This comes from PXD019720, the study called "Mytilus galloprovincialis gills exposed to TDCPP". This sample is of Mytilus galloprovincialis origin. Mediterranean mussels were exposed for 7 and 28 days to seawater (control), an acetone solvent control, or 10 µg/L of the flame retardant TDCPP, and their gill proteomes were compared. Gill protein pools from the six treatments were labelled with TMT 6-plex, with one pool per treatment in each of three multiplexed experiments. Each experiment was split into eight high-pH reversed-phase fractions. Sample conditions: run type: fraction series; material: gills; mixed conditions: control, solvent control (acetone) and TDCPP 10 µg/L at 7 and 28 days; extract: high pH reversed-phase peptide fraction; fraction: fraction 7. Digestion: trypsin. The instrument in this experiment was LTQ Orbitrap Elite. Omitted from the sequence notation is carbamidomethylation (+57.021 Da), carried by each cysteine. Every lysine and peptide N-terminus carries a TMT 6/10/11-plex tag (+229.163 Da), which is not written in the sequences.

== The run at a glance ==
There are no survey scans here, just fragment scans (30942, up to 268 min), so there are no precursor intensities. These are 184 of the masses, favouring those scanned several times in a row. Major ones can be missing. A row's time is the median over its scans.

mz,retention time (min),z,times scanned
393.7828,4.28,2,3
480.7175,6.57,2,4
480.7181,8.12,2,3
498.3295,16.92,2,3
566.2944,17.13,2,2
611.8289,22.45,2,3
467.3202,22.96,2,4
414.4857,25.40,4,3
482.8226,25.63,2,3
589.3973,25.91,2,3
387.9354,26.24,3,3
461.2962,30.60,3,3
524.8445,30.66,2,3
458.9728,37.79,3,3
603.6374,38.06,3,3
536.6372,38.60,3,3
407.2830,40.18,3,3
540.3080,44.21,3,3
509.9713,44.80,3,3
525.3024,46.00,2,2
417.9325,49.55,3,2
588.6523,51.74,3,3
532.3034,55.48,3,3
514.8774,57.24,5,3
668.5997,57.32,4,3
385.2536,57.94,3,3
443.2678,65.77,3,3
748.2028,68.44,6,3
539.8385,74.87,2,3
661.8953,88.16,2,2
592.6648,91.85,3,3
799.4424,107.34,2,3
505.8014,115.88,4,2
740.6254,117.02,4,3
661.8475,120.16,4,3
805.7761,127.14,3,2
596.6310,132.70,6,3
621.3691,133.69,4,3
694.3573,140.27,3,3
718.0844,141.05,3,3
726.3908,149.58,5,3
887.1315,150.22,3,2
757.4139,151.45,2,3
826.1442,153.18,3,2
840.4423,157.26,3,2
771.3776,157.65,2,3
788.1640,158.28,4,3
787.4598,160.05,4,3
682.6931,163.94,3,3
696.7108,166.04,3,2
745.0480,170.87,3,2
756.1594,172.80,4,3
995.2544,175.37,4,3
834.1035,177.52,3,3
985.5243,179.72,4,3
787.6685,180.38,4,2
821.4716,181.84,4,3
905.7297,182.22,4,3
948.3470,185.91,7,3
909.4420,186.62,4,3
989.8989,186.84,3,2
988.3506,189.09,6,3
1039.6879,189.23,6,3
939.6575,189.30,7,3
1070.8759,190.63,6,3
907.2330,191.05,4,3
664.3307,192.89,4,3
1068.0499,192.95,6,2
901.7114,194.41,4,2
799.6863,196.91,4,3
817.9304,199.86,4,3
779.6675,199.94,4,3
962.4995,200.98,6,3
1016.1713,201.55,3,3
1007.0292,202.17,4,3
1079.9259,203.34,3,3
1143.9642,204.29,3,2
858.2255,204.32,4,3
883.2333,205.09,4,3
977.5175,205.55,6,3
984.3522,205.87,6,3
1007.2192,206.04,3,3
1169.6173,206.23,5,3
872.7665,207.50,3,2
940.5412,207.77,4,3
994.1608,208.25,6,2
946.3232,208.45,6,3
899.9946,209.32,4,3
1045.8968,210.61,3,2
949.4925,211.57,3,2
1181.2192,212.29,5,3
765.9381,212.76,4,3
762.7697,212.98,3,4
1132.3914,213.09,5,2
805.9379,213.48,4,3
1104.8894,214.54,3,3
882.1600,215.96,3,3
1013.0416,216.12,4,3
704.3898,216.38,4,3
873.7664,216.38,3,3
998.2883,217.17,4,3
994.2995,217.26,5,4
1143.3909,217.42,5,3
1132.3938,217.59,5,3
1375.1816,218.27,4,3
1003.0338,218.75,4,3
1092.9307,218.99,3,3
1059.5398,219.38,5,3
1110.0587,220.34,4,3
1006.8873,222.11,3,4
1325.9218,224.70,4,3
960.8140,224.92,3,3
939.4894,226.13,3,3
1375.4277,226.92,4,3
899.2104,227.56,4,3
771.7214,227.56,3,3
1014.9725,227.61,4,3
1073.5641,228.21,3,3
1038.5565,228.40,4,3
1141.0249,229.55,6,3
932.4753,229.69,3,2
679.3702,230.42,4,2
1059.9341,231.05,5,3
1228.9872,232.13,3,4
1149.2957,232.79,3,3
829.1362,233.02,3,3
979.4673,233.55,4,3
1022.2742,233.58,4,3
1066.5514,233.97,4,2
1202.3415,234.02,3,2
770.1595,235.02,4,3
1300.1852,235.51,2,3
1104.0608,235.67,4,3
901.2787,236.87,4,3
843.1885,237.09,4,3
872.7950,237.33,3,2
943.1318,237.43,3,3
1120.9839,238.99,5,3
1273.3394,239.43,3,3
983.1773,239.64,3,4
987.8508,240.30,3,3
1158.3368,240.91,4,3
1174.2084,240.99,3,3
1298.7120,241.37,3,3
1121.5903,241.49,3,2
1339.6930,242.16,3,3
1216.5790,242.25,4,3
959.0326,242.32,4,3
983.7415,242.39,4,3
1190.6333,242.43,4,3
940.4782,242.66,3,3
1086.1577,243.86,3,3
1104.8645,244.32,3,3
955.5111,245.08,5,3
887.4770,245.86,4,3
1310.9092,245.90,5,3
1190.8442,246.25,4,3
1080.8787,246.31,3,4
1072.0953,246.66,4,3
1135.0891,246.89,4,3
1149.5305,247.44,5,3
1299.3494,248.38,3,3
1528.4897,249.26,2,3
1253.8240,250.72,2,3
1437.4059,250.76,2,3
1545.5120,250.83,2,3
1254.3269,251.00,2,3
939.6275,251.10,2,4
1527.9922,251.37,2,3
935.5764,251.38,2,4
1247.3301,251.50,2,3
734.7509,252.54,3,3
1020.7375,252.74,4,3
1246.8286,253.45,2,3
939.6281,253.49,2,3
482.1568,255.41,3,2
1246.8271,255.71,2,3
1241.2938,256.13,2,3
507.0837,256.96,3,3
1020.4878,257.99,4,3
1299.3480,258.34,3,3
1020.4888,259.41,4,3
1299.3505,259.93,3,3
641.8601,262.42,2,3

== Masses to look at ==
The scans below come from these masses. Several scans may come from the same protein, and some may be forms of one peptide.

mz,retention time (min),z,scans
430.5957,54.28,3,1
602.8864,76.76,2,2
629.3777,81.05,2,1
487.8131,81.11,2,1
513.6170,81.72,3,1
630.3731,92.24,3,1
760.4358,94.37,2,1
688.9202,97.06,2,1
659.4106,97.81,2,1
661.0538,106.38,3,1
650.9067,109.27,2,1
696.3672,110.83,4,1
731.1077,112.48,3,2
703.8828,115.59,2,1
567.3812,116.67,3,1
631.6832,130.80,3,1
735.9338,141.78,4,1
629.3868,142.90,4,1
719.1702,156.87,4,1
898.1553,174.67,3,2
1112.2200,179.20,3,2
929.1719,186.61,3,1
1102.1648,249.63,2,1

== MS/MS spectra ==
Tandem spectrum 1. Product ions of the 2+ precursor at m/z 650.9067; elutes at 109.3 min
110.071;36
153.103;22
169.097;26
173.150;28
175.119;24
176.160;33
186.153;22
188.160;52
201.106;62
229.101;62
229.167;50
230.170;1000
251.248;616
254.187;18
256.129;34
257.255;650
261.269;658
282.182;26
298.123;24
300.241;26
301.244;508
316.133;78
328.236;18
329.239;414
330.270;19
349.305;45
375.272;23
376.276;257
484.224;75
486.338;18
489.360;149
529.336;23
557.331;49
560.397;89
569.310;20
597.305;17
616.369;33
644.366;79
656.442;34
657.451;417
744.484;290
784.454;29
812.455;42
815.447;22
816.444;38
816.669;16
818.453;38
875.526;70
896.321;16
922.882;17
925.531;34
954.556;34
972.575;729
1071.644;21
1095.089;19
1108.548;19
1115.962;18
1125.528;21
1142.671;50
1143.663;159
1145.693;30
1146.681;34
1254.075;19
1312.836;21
Ions assigned: y1 = 376.276; y2 = 489.360; y3 = 560.397; y4 = 657.451; y5 = 744.484; y6 = 875.526; y7 = 972.575; b1 = 329.239; b3 = 557.331; b4 = 644.366; b6 = 812.455; b7 = 925.531; y7-H2O = 954.556; a1 = 301.244; a3 = 529.336; a4 = 616.369; a6 = 784.454; internal-PA = 169.097; internal-PM-CO = 201.106; internal-PM = 229.101; internal-SPA = 256.129; internal-PAI = 282.182; internal-PMS-H2O = 298.123; internal-PMS = 316.133; internal-PMSPA = 484.224; internal-PMSPAI = 597.305; tag ion = 230.170
Proposed peptides:
1. VPMSPAIK, firm, 99%
Protein: Calcium-transporting ATPase (MGAL_10B034809, A0A8B6G4H0)

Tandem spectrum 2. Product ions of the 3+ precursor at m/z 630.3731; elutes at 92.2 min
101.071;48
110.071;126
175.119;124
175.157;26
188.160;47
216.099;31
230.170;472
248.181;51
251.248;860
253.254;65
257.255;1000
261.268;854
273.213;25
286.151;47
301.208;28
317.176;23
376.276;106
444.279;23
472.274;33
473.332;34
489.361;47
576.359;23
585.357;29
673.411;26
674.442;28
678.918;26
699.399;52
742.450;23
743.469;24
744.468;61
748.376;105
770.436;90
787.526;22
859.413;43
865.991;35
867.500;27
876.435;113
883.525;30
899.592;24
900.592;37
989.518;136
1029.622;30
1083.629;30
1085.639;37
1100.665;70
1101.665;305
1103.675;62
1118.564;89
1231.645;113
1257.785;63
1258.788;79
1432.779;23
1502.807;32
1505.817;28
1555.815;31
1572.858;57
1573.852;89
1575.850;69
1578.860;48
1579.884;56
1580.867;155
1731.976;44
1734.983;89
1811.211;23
Ions assigned: y1 = 175.119; y6 = 748.376; y7 = 876.435; y8 = 989.518; y9 = 1118.564; y10 = 1231.645; b1 = 301.208; b4 = 900.592; b8++ = 678.918; y2-NH3 = 286.151; y7-NH3 = 859.413; a1 = 273.213; imm(Q) = 101.071; tag ion = 230.170
Proposed peptides:
1. AKLEIQSQMVQR, good, 90%
Protein: Tyrosine-protein kinase (MGAL_10B049255, A0A8B6GCL8)

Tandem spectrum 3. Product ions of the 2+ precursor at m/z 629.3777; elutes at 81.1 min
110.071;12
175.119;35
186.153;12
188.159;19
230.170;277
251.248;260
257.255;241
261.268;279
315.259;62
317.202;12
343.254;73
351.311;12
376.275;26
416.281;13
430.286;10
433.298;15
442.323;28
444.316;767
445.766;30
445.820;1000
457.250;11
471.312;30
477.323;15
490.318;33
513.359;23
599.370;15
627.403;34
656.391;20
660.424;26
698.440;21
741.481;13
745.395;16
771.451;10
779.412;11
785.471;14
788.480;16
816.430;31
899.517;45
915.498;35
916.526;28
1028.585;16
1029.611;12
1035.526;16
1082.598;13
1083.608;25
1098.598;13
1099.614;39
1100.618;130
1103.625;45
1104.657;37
Ions assigned: y1 = 175.119; y7 = 745.395; y8 = 816.430; y9 = 915.498; b1 = 343.254; b2 = 442.323; b3 = 513.359; b4 = 627.403; b5 = 698.440; b6 = 785.471; b7 = 899.517; a1 = 315.259; tag ion = 230.170
Proposed peptides:
1. IVANASNIAR, good, 90%
Protein: Vinculin (MGAL_10B058989, A0A8B6BJ49)

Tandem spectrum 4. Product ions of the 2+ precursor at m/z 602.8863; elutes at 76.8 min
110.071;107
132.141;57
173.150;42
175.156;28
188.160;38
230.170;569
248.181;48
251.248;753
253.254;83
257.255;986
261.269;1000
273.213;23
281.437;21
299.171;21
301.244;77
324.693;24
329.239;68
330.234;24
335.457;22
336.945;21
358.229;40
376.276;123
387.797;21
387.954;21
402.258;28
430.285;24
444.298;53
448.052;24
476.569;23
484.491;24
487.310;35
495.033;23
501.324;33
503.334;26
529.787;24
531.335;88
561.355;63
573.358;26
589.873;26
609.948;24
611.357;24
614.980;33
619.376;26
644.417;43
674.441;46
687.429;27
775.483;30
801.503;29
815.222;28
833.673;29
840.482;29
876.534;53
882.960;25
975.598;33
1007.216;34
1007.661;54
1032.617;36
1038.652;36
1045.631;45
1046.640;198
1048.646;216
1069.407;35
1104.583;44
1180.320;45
Ions assigned: y1 = 376.276; y3 = 561.355; y4 = 674.441; y5 = 775.483; y6 = 876.534; b1 = 329.239; b2 = 430.285; b3 = 531.335; b4 = 644.417; y2-NH3 = 487.310; a1 = 301.244; a3 = 503.334; tag ion = 230.170
Proposed peptides:
1. VTTIGQK, good, 90%
Protein: Glutamate-rich WD repeat-containing protein 1 (MGAL_10B073343, A0A8B6CQM5)

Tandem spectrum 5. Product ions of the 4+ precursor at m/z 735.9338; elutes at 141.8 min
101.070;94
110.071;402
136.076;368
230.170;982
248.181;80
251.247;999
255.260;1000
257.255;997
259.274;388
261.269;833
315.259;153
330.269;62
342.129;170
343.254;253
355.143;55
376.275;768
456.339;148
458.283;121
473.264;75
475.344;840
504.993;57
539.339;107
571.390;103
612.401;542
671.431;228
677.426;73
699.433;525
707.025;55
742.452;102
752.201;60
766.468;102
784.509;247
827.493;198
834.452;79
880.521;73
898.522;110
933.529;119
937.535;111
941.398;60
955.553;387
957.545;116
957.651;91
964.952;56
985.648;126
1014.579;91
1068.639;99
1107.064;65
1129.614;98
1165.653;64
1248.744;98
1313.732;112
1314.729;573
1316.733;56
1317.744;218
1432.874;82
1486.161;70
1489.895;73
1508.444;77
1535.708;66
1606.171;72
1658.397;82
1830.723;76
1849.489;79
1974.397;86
Ions assigned: y1 = 376.275; y2 = 475.344; y3 = 612.401; y4 = 699.433; y5 = 827.493; y6 = 898.522; y7 = 955.553; y8 = 1068.639; b1 = 343.254; b2 = 456.339; b4 = 671.431; b5 = 784.509; b6++ = 571.390; b8++ = 677.426; y6-H2O = 880.521; y7-H2O = 937.535; y9-NH3 = 1165.653; a1 = 315.259; internal-PDE = 342.129; imm(Q) = 101.070; imm(H) = 110.071; imm(Y) = 136.076; tag ion = 230.170
Proposed peptides:
1. IISQIKPDEIYNLGAQSHVK, firm, 99%
Protein: GDP-mannose 4,6 dehydratase (MGAL_10B025326, A0A8B6F978)

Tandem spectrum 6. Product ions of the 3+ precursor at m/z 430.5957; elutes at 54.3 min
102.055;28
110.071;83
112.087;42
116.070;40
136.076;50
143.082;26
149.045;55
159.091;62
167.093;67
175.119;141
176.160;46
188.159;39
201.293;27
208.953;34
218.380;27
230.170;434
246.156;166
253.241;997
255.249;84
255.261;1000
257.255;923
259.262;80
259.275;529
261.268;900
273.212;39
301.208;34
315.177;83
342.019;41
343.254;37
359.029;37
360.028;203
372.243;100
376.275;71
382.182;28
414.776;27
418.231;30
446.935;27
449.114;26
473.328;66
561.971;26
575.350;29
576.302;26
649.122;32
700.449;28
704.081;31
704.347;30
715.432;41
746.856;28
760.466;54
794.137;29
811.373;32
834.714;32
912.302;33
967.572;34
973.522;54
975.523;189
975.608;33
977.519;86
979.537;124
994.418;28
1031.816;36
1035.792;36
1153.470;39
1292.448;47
Ions assigned: y1 = 175.119; y2 = 246.156; b1 = 301.208; b2 = 372.243; y4-NH3 = 715.432; a1 = 273.212; imm(E) = 102.055; imm(R-NH3) = 112.087; imm(W) = 159.091; tag ion = 230.170
Proposed peptides:
1. AAWKEAR, speculative, 35%
Protein: Fumarylacetoacetase (MGAL_10B012253, A0A8B6HBA9), if the peptide is right

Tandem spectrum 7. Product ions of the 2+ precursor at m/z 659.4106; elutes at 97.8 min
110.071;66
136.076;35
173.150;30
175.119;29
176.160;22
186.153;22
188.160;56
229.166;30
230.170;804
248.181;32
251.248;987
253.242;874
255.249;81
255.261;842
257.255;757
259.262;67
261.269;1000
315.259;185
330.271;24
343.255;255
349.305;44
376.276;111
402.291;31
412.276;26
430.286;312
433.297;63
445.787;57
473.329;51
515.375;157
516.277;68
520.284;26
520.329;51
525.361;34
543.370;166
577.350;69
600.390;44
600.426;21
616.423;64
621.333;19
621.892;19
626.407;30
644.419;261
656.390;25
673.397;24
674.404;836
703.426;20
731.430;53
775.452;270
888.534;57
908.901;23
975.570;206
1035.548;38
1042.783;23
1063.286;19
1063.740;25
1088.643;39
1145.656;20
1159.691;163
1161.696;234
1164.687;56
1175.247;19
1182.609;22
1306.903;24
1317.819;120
Ions assigned: y1 = 376.276; y2 = 433.297; y3 = 520.329; y4 = 577.350; y5 = 674.404; y6 = 775.452; y7 = 888.534; y8 = 975.570; b1 = 343.255; b2 = 430.286; b3 = 543.370; b4 = 644.419; y5-H2O = 656.390; b2-H2O = 412.276; b3-H2O = 525.361; b4-H2O = 626.407; a1 = 315.259; a2 = 402.291; a3 = 515.375; a4 = 616.423; precursor = 1317.819; tag ion = 230.170
Proposed peptides:
1. LSITPGSGK, firm, 99%
Protein: EF-hand domain-containing protein (MGAL_10B057495, A0A8B6G050)

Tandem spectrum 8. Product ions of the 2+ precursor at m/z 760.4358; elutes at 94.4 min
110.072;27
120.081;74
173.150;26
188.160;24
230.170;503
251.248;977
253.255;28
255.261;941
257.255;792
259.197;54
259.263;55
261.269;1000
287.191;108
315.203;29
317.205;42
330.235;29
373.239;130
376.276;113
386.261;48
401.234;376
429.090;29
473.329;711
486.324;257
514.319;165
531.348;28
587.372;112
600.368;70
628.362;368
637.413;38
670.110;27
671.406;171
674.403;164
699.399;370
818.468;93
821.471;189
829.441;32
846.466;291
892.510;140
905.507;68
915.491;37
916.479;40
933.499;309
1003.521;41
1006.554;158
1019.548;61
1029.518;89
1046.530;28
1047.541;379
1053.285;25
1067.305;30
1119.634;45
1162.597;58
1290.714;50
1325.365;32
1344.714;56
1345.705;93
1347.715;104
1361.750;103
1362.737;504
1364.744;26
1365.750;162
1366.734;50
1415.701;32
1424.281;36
Ions assigned: y1 = 376.276; y2 = 473.329; y3 = 587.372; y4 = 674.403; y5 = 821.471; y6 = 892.510; y7 = 1006.554; y8 = 1119.634; b1 = 287.191; b2 = 401.234; b3 = 514.319; b4 = 628.362; b5 = 699.399; b6 = 846.466; b7 = 933.499; b8 = 1047.541; b6-NH3 = 829.441; b7-H2O = 915.491; b7-NH3 = 916.479; a1 = 259.197; a2 = 373.239; a3 = 486.324; a4 = 600.368; a5 = 671.406; a6 = 818.468; a7 = 905.507; a8 = 1019.548; imm(F) = 120.081; tag ion = 230.170
Proposed peptides:
1. GNINAFSNPK, firm, 99%
Protein: IF rod domain-containing protein (MGAL_10B045472, A0A8B6FYZ0)

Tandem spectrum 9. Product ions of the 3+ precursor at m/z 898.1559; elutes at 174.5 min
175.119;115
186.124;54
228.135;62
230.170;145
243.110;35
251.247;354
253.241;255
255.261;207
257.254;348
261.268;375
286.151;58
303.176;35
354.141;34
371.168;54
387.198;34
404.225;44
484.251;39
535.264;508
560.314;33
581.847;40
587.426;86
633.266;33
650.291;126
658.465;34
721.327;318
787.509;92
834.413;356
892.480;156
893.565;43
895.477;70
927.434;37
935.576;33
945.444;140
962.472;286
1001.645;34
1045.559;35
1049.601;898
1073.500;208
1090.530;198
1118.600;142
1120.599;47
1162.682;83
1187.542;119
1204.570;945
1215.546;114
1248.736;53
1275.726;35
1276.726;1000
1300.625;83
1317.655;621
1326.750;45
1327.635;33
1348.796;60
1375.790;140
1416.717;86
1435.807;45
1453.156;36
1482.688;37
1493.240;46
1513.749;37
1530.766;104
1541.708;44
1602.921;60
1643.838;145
Ions assigned: y1 = 175.119; y2 = 303.176; y3 = 404.225; y4 = 535.264; y5 = 650.291; y6 = 721.327; y7 = 834.413; y8 = 962.472; y9 = 1090.530; y10 = 1204.570; y11 = 1317.655; y12 = 1416.717; y13 = 1530.766; y14 = 1643.838; b1 = 587.426; b2 = 658.465; b3 = 787.509; b5 = 1049.601; b6 = 1162.682; b6++ = 581.847; b7 = 1276.726; b8 = 1375.790; b10 = 1602.921; y2-NH3 = 286.151; y3-NH3 = 387.198; y5-NH3 = 633.266; y8-NH3 = 945.444; y9-NH3 = 1073.500; y10-NH3 = 1187.542; y11-NH3 = 1300.625; y13-NH3 = 1513.749; a7 = 1248.736; precursor-NH3+++ = 892.480; internal-IN = 228.135; internal-NQ = 243.110; internal-NQQ = 371.168; internal-LNQQ = 484.251; tag ion = 230.170
Proposed peptides:
1. KAEFDINVLNQQLADMTQR, firm, 99%
Protein: IF rod domain-containing protein (MGAL_10B045472, A0A8B6FYZ0)

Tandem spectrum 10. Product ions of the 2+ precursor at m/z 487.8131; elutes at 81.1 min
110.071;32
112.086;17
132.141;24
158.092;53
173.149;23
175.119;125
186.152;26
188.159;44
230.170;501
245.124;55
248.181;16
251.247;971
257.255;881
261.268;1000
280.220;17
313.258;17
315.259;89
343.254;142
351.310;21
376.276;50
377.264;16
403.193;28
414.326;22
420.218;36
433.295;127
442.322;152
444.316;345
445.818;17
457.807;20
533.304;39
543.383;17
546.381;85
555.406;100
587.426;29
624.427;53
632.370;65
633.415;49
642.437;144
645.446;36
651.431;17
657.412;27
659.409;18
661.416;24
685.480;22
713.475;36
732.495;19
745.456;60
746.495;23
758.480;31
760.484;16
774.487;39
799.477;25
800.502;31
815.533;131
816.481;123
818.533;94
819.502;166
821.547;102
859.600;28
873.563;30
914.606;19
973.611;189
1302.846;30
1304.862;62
Ions assigned: y1 = 175.119; y4 = 420.218; y5 = 533.304; y6 = 632.370; b1 = 343.254; b2 = 442.322; b3 = 555.406; b4 = 642.437; b5 = 713.475; b6 = 800.502; y1-NH3 = 158.092; y2-NH3 = 245.124; y4-NH3 = 403.193; b4-H2O = 624.427; a1 = 315.259; a2 = 414.326; a5 = 685.480; imm(R-NH3) = 112.086; tag ion = 230.170
Proposed peptides:
1. LVISASR, firm, 99%
Protein: SHSP domain-containing protein (MGAL_10B055781, A0A8B6ETN9)

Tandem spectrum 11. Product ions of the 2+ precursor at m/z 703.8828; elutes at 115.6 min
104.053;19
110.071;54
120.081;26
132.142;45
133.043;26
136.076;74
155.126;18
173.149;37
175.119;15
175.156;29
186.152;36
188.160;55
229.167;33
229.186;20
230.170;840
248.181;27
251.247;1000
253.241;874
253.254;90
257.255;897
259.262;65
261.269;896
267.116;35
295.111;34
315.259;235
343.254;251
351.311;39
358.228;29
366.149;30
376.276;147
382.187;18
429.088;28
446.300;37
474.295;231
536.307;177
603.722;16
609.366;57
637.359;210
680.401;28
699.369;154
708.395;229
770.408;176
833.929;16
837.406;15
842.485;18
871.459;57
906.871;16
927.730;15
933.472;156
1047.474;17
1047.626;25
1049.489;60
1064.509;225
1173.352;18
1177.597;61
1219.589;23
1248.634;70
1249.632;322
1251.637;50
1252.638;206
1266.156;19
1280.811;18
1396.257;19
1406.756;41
Ions assigned: y1 = 376.276; y2 = 536.307; y3 = 699.369; y4 = 770.408; y5 = 933.472; y6 = 1064.509; b1 = 343.254; b2 = 474.295; b3 = 637.359; b4 = 708.395; b5 = 871.459; y6-NH3 = 1047.474; a1 = 315.259; a2 = 446.300; a3 = 609.366; a4 = 680.401; precursor = 1406.756; internal-MYA = 366.149; imm(M) = 104.053; imm(C(cam)) = 133.043; imm(Y) = 136.076; tag ion = 230.170
Proposed peptides:
1. IMYAYCK, firm, 99%
Protein: Drebrin-like protein (MGAL_10B017490, A0A8B6H197)

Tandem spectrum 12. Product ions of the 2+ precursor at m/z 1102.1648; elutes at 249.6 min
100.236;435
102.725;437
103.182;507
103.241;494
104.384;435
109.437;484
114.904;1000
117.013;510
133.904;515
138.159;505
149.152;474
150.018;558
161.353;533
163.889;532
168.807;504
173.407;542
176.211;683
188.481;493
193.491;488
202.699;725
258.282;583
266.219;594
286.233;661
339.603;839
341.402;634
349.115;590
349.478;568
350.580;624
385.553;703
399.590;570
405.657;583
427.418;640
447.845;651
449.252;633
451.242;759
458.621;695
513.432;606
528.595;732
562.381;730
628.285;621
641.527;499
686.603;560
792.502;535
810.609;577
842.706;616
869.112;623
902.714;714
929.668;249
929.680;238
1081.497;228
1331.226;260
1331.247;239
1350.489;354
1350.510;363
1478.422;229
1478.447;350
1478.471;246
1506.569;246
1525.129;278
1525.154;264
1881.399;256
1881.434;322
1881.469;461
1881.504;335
Ions assigned: none made
Proposed peptides: unidentified

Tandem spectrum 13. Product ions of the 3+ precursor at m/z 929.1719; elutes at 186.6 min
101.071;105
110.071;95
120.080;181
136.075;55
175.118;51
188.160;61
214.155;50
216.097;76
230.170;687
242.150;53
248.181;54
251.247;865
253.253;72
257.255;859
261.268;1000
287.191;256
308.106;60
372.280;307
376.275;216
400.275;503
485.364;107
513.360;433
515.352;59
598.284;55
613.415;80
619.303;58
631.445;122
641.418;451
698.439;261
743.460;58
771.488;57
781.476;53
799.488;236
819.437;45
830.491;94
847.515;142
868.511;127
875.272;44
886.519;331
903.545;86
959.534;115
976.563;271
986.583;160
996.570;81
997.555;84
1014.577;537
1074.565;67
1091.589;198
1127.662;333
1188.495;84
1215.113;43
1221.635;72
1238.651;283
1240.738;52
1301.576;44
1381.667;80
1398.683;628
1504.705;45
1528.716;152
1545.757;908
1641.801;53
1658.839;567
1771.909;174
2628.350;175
Ions assigned: y1 = 376.275; y3 = 631.445; y5 = 847.515; y6 = 976.563; y7 = 1091.589; y8 = 1238.651; y9 = 1398.683; y10 = 1545.757; y11 = 1658.839; y12 = 1771.909; b1 = 287.191; b2 = 400.275; b3 = 513.360; b4 = 641.418; b5 = 698.439; b6 = 799.488; b7 = 886.519; b8 = 1014.577; b9 = 1127.662; b10 = 1240.738; y2-NH3 = 515.352; y4-NH3 = 743.460; y5-NH3 = 830.491; y6-NH3 = 959.534; y7-NH3 = 1074.565; y8-NH3 = 1221.635; y9-NH3 = 1381.667; y10-NH3 = 1528.716; y11-NH3 = 1641.801; b6-H2O = 781.476; b7-H2O = 868.511; b8-H2O = 996.570; b8-NH3 = 997.555; a2 = 372.280; a3 = 485.364; a6 = 771.488; a8 = 986.583; internal-LQ-CO = 214.155; internal-SQ = 216.097; internal-LQ = 242.150; internal-FC = 308.106; imm(Q) = 101.071; imm(F) = 120.080; tag ion = 230.170
Proposed peptides:
1. GILQGTSQLLFCFDESEVRK, firm, 99%
Protein: Vinculin (MGAL_10B058989, A0A8B6BJ49)

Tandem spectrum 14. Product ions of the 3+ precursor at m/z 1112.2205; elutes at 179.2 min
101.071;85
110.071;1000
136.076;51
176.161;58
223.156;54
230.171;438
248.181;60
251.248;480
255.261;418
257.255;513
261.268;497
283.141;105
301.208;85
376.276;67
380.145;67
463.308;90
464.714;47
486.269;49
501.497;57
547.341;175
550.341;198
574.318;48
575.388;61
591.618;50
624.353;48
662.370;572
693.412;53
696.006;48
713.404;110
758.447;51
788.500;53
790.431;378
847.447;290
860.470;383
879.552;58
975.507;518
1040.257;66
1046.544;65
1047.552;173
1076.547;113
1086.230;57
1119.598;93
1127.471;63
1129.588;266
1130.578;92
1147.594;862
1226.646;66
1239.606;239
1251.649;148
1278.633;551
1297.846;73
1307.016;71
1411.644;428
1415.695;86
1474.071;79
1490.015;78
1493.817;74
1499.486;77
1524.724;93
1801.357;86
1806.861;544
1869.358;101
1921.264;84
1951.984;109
Ions assigned: y1 = 376.276; y2 = 463.308; y3 = 550.341; y4 = 713.404; y5 = 860.470; y7 = 1076.547; y8 = 1239.606; y10 = 1411.644; y11 = 1524.724; y14 = 1806.861; b1 = 301.208; b3 = 547.341; b4 = 662.370; b5 = 790.431; b6 = 847.447; b7 = 975.507; b8 = 1046.544; b9 = 1147.594; b10 = 1278.633; b11 = 1415.695; y2-H2O++ = 223.156; b9-H2O = 1129.588; b9-NH3 = 1130.578; a9 = 1119.598; internal-PAN = 283.141; internal-DYT = 380.145; imm(Q) = 101.071; imm(H) = 110.071; imm(Y) = 136.076; tag ion = 230.171
Proposed peptides:
1. AFVDQGQATMHLPANIGDYTDFYSSK, firm, 99%
Protein: Fumarylacetoacetase (MGAL_10B012253, A0A8B6HBA9)

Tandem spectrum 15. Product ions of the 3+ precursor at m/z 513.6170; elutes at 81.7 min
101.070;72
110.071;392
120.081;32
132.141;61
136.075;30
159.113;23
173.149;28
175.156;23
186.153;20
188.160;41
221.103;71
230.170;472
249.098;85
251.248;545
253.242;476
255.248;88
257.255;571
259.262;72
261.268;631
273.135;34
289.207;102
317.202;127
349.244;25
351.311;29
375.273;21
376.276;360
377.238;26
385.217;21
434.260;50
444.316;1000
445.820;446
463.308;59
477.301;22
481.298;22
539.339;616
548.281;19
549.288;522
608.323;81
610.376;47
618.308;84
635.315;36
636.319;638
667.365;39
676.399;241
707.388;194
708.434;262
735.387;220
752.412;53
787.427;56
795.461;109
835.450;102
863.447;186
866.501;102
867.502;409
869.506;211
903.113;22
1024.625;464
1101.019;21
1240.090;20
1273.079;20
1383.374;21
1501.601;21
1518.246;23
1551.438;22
Ions assigned: y1 = 376.276; y2 = 539.339; y3 = 676.399; b1 = 377.238; b2 = 434.260; b3 = 549.288; b4 = 636.319; b5 = 735.387; b6 = 863.447; y4-NH3 = 787.427; b4-H2O = 618.308; a1 = 349.244; a4 = 608.323; a5 = 707.388; a6 = 835.450; imm(Q) = 101.070; imm(H) = 110.071; imm(F) = 120.081; imm(Y) = 136.075; tag ion = 230.170
Proposed peptides:
1. FGDSVQHYK, firm, 99%
Protein: Growth factor receptor-binding protein 2 (MGAL_10B069296, A0A8B6FJI3)

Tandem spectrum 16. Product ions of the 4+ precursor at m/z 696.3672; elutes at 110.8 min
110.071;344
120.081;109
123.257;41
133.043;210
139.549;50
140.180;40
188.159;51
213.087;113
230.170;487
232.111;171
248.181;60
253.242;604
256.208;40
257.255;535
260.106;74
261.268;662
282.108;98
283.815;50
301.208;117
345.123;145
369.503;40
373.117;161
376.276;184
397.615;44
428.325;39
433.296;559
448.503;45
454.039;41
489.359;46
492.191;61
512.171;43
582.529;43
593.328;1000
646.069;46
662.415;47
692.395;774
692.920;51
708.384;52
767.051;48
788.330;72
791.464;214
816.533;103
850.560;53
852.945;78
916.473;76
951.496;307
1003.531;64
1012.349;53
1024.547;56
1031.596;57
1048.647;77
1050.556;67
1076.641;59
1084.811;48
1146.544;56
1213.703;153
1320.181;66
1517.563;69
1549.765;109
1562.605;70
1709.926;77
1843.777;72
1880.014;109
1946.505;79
Ions assigned: y1 = 376.276; y2 = 433.296; y3 = 593.328; y4 = 692.395; y5 = 791.464; y6 = 951.496; y7 = 1050.556; b1 = 301.208; b4 = 816.533; b6 = 1076.641; b7 = 1213.703; b12++ = 916.473; a6 = 1048.647; internal-PD = 213.087; internal-VC-CO = 232.111; internal-VC = 260.106; internal-PDC = 373.117; imm(H) = 110.071; imm(F) = 120.081; imm(C(cam)) = 133.043; tag ion = 230.170
Proposed peptides:
1. ATGKPYHPDCFVCVVCGK, firm, 99%
Protein: Lipoma-prefererred partner (MGAL_10B071696, A0A8B6C583)

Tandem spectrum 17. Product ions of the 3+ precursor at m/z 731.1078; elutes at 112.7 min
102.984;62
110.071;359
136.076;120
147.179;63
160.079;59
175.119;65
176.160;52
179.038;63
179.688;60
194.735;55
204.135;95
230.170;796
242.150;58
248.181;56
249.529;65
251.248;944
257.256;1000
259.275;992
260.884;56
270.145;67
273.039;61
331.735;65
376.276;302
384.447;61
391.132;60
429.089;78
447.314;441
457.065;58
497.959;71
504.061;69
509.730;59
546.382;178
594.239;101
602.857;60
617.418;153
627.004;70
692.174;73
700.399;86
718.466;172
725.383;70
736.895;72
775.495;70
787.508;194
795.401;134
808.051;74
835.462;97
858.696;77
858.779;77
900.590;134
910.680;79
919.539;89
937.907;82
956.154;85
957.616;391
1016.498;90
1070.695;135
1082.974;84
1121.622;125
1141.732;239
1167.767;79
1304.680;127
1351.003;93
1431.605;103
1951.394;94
Ions assigned: y1 = 376.276; y2 = 447.314; y3 = 546.382; y4 = 617.418; y5 = 718.466; y6 = 775.495; y8 = 919.539; y10 = 1121.622; b3 = 787.508; b4 = 900.590; b5 = 957.616; b6 = 1070.695; b7 = 1141.732; b10-NH3++ = 700.399; internal-GIA = 242.150; tag ion = 230.170
Proposed peptides:
1. KAEIGIAMGSGTAVAK, firm, 99%
Protein: Calcium-transporting ATPase (MGAL_10B034809, A0A8B6G4H0)

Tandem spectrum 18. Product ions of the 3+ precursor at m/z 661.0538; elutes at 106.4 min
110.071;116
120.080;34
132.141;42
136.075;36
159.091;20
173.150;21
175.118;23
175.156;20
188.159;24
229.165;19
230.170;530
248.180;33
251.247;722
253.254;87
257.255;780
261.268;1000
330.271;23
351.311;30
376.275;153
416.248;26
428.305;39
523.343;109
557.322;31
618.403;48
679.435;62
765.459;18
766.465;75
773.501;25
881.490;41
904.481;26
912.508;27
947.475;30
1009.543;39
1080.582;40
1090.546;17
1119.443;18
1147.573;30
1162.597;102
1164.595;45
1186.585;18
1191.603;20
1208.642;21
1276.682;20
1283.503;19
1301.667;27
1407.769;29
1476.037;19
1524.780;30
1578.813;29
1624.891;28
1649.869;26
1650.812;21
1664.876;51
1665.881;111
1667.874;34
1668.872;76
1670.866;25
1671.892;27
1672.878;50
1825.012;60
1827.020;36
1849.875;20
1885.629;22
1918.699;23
Ions assigned: y1 = 376.275; y2 = 523.343; y4 = 679.435; y5 = 766.465; y6 = 881.490; y7 = 1009.543; y8 = 1080.582; y9 = 1208.642; b1 = 416.248; b2 = 773.501; y9-NH3 = 1191.603; imm(F) = 120.080; imm(W) = 159.091; tag ion = 230.170
Proposed peptides:
1. WKQAQDSGVFK, good, 90%
Protein: Acetyl-CoA acyltransferase 2 (MGAL_10B026867, A0A8B6EIG3)

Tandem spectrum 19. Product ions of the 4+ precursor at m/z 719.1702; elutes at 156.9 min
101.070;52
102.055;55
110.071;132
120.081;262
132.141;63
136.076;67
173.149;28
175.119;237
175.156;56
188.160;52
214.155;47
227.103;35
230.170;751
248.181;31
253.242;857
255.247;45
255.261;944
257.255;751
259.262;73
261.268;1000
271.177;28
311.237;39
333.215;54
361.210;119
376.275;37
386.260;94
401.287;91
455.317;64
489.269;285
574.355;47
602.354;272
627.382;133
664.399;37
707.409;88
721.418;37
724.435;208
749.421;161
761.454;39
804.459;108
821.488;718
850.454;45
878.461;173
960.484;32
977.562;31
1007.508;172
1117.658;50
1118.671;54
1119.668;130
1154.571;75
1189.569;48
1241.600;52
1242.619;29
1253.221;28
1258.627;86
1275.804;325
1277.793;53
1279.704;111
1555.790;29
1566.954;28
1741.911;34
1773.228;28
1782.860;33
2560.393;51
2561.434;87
Ions assigned: y1 = 175.119; y3 = 401.287; y5 = 627.382; y6 = 724.435; y7 = 821.488; y9 = 1275.804; b1 = 361.210; b2 = 489.269; b3 = 602.354; b4 = 749.421; b5 = 878.461; b6 = 1007.508; b7 = 1154.571; b8 = 1241.600; y2-NH3 = 271.177; y6-NH3 = 707.409; y7-NH3 = 804.459; a1 = 333.215; a3 = 574.355; imm(Q) = 101.070; imm(E) = 102.055; imm(F) = 120.081; tag ion = 230.170
Proposed peptides:
1. MQLFEEFSKPKPPPEIIR, firm, 99%
Protein: Troponin T, fast skeletal muscle (MGAL_10B040486, A0A8B6H8S1)

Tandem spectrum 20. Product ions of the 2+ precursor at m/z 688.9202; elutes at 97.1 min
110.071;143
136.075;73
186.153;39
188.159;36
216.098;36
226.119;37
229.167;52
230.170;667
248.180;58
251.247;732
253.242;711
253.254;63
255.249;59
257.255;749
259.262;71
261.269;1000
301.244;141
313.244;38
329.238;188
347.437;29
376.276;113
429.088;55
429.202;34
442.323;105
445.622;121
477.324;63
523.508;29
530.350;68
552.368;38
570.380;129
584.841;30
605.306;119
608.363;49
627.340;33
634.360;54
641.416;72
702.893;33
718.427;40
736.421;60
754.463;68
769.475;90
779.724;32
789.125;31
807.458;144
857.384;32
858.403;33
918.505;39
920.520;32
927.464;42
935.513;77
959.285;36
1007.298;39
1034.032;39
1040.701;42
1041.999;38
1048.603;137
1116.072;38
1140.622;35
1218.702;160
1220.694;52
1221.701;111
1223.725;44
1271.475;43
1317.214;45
Ions assigned: y1 = 376.276; y2 = 477.324; y3 = 608.363; y4 = 736.421; y5 = 807.458; y6 = 935.513; y7 = 1048.603; b1 = 329.238; b2 = 442.323; b3 = 570.380; b4 = 641.416; b5 = 769.475; b3-H2O = 552.368; a1 = 301.244; tag ion = 230.170
Proposed peptides:
1. VLQAQMTK, firm, 99%
Protein: Serine/threonine-protein kinase 31 (MGAL_10B047046, A0A8B6G0S5)

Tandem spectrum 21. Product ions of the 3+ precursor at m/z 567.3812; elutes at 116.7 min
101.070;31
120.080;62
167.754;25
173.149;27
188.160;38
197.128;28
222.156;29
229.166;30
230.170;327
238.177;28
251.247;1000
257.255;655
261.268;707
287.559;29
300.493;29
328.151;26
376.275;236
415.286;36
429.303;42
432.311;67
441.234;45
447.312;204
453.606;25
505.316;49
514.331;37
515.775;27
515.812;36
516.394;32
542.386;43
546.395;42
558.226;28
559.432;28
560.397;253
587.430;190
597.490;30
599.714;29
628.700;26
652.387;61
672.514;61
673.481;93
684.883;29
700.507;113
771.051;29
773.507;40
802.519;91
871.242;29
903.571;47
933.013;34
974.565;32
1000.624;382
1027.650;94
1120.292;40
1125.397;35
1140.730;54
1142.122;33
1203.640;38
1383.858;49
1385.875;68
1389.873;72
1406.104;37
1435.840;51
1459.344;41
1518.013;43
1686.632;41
Ions assigned: y1 = 376.275; y2 = 447.312; y3 = 560.397; y4 = 673.481; y5 = 802.519; y6 = 903.571; y7 = 1000.624; b1 = 587.430; b2 = 700.507; b5 = 1027.650; b5++ = 514.331; b6 = 1140.730; y2-H2O = 429.303; y3-H2O = 542.386; a1 = 559.432; a2 = 672.514; internal-PTE = 328.151; internal-IPTE = 441.234; tag ion = 230.170
Proposed peptides:
1. KIPTEILAK, firm, 99%
Protein: EF-hand domain-containing protein (MGAL_10B057495, A0A8B6G050)

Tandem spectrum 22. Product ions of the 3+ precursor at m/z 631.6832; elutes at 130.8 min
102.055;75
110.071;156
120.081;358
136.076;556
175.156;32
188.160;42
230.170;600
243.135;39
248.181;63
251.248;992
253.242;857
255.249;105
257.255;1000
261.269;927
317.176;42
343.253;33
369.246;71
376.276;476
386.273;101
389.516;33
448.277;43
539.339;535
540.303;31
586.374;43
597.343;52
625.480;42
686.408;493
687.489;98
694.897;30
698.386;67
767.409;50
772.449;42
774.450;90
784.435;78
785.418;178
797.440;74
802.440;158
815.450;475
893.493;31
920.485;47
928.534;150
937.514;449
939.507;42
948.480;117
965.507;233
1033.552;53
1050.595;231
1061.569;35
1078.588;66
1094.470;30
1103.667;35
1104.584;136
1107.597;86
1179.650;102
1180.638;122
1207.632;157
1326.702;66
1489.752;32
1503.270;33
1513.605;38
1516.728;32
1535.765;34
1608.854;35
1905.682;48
Ions assigned: y1 = 376.276; y2 = 539.339; y3 = 686.408; y4 = 815.450; y5 = 928.534; b1 = 386.273; b5 = 802.440; b6 = 965.507; b7 = 1078.588; b8 = 1207.632; y4-H2O = 797.440; y10-H2O = 1489.752; b3-NH3 = 597.343; b4-NH3 = 698.386; b5-H2O = 784.435; b5-NH3 = 785.418; b6-NH3 = 948.480; b7-NH3 = 1061.569; a3 = 586.374; a5 = 774.450; a6 = 937.514; a7 = 1050.595; imm(E) = 102.055; imm(F) = 120.081; imm(Y) = 136.076; tag ion = 230.170
Proposed peptides:
1. RPMTSYLEFYK, firm, 99%
Protein: HMG box domain-containing protein (MGAL_10B020397, A0A8B6ENN9)

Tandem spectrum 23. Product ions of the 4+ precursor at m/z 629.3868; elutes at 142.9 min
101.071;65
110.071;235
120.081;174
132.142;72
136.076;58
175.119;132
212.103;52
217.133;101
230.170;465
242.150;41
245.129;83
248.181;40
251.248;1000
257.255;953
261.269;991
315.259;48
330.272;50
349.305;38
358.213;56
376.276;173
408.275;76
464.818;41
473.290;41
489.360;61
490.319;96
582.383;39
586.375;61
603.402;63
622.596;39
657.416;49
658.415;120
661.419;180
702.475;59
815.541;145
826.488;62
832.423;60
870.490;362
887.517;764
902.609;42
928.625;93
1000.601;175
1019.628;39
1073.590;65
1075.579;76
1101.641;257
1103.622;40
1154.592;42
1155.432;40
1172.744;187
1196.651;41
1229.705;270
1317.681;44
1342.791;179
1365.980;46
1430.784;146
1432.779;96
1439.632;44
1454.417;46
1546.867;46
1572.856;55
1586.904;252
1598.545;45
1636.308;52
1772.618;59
Ions assigned: y1 = 175.119; y3 = 661.419; y5 = 887.517; y6 = 1000.601; y7 = 1101.641; y8 = 1229.705; y9 = 1342.791; y11 = 1586.904; b3 = 815.541; b3++ = 408.275; b4 = 928.625; b4++ = 464.818; b6 = 1172.744; y5-NH3 = 870.490; a1 = 315.259; internal-LPF = 358.213; internal-KDL = 586.375; imm(Q) = 101.071; imm(F) = 120.081; tag ion = 230.170
Proposed peptides:
1. IKDLPFIQTLPEKER, firm, 99%
Protein: Ubiquitin-like domain-containing protein (MGAL_10B066642, A0A8B6GIZ8)

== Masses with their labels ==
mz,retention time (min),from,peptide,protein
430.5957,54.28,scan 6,AAWKEAR (only a guess),"Fumarylacetoacetase (A0A8B6HBA9), if the peptide is right"
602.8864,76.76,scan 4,VTTIGQK,Glutamate-rich WD repeat-containing protein 1 (A0A8B6CQM5)
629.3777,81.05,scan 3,IVANASNIAR,Vinculin (A0A8B6BJ49)
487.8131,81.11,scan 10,LVISASR,SHSP domain-containing protein (A0A8B6ETN9)
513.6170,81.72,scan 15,FGDSVQHYK,Growth factor receptor-binding protein 2 (A0A8B6FJI3)
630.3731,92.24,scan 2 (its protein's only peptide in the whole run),AKLEIQSQMVQR,Tyrosine-protein kinase (A0A8B6GCL8) (rests on one peptide)
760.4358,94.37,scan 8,GNINAFSNPK,IF rod domain-containing protein (A0A8B6FYZ0)
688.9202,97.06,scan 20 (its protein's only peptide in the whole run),VLQAQMTK,Serine/threonine-protein kinase 31 (A0A8B6G0S5) (rests on one peptide)
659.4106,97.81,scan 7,LSITPGSGK,EF-hand domain-containing protein (A0A8B6G050)
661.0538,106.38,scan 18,WKQAQDSGVFK,Acetyl-CoA acyltransferase 2 (A0A8B6EIG3)
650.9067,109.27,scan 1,VPMSPAIK,Calcium-transporting ATPase (A0A8B6G4H0)
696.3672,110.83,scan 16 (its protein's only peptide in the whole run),ATGKPYHPDCFVCVVCGK,Lipoma-prefererred partner (A0A8B6C583) (rests on one peptide)
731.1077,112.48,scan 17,KAEIGIAMGSGTAVAK,Calcium-transporting ATPase (A0A8B6G4H0)
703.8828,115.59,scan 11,IMYAYCK,Drebrin-like protein (A0A8B6H197)
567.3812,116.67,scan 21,KIPTEILAK,EF-hand domain-containing protein (A0A8B6G050)
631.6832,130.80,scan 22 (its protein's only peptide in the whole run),RPMTSYLEFYK,HMG box domain-containing protein (A0A8B6ENN9) (rests on one peptide)
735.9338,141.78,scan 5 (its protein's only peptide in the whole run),IISQIKPDEIYNLGAQSHVK,"GDP-mannose 4,6 dehydratase (A0A8B6F978) (rests on one peptide)"
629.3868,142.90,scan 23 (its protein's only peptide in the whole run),IKDLPFIQTLPEKER,Ubiquitin-like domain-containing protein (A0A8B6GIZ8) (rests on one peptide)
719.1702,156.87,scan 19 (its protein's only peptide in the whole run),MQLFEEFSKPKPPPEIIR,"Troponin T, fast skeletal muscle (A0A8B6H8S1) (rests on one peptide)"
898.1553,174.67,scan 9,KAEFDINVLNQQLADMTQR,IF rod domain-containing protein (A0A8B6FYZ0)
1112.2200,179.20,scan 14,AFVDQGQATMHLPANIGDYTDFYSSK,Fumarylacetoacetase (A0A8B6HBA9)
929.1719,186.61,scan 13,GILQGTSQLLFCFDESEVRK,Vinculin (A0A8B6BJ49)
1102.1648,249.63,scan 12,not assigned,-

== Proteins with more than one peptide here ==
- Scans 1 and 17: 2 peptides of Calcium-transporting ATPase (MGAL_10B034809, A0A8B6G4H0). These scans cover residues 535-542 and 713-728 of its 998 residues.
- Scans 3 and 13: 2 peptides of Vinculin (MGAL_10B058989, A0A8B6BJ49). These scans cover residues 113-132 and 642-651 of its 972 residues.
- Scans 7 and 21: 2 peptides of EF-hand domain-containing protein (MGAL_10B057495, A0A8B6G050). These scans cover residues 32-40 and 96-104 of its 777 residues.
- Scans 8 and 9: 2 peptides of IF rod domain-containing protein (MGAL_10B045472, A0A8B6FYZ0). These scans cover residues 39-48 and 274-292 of its 519 residues.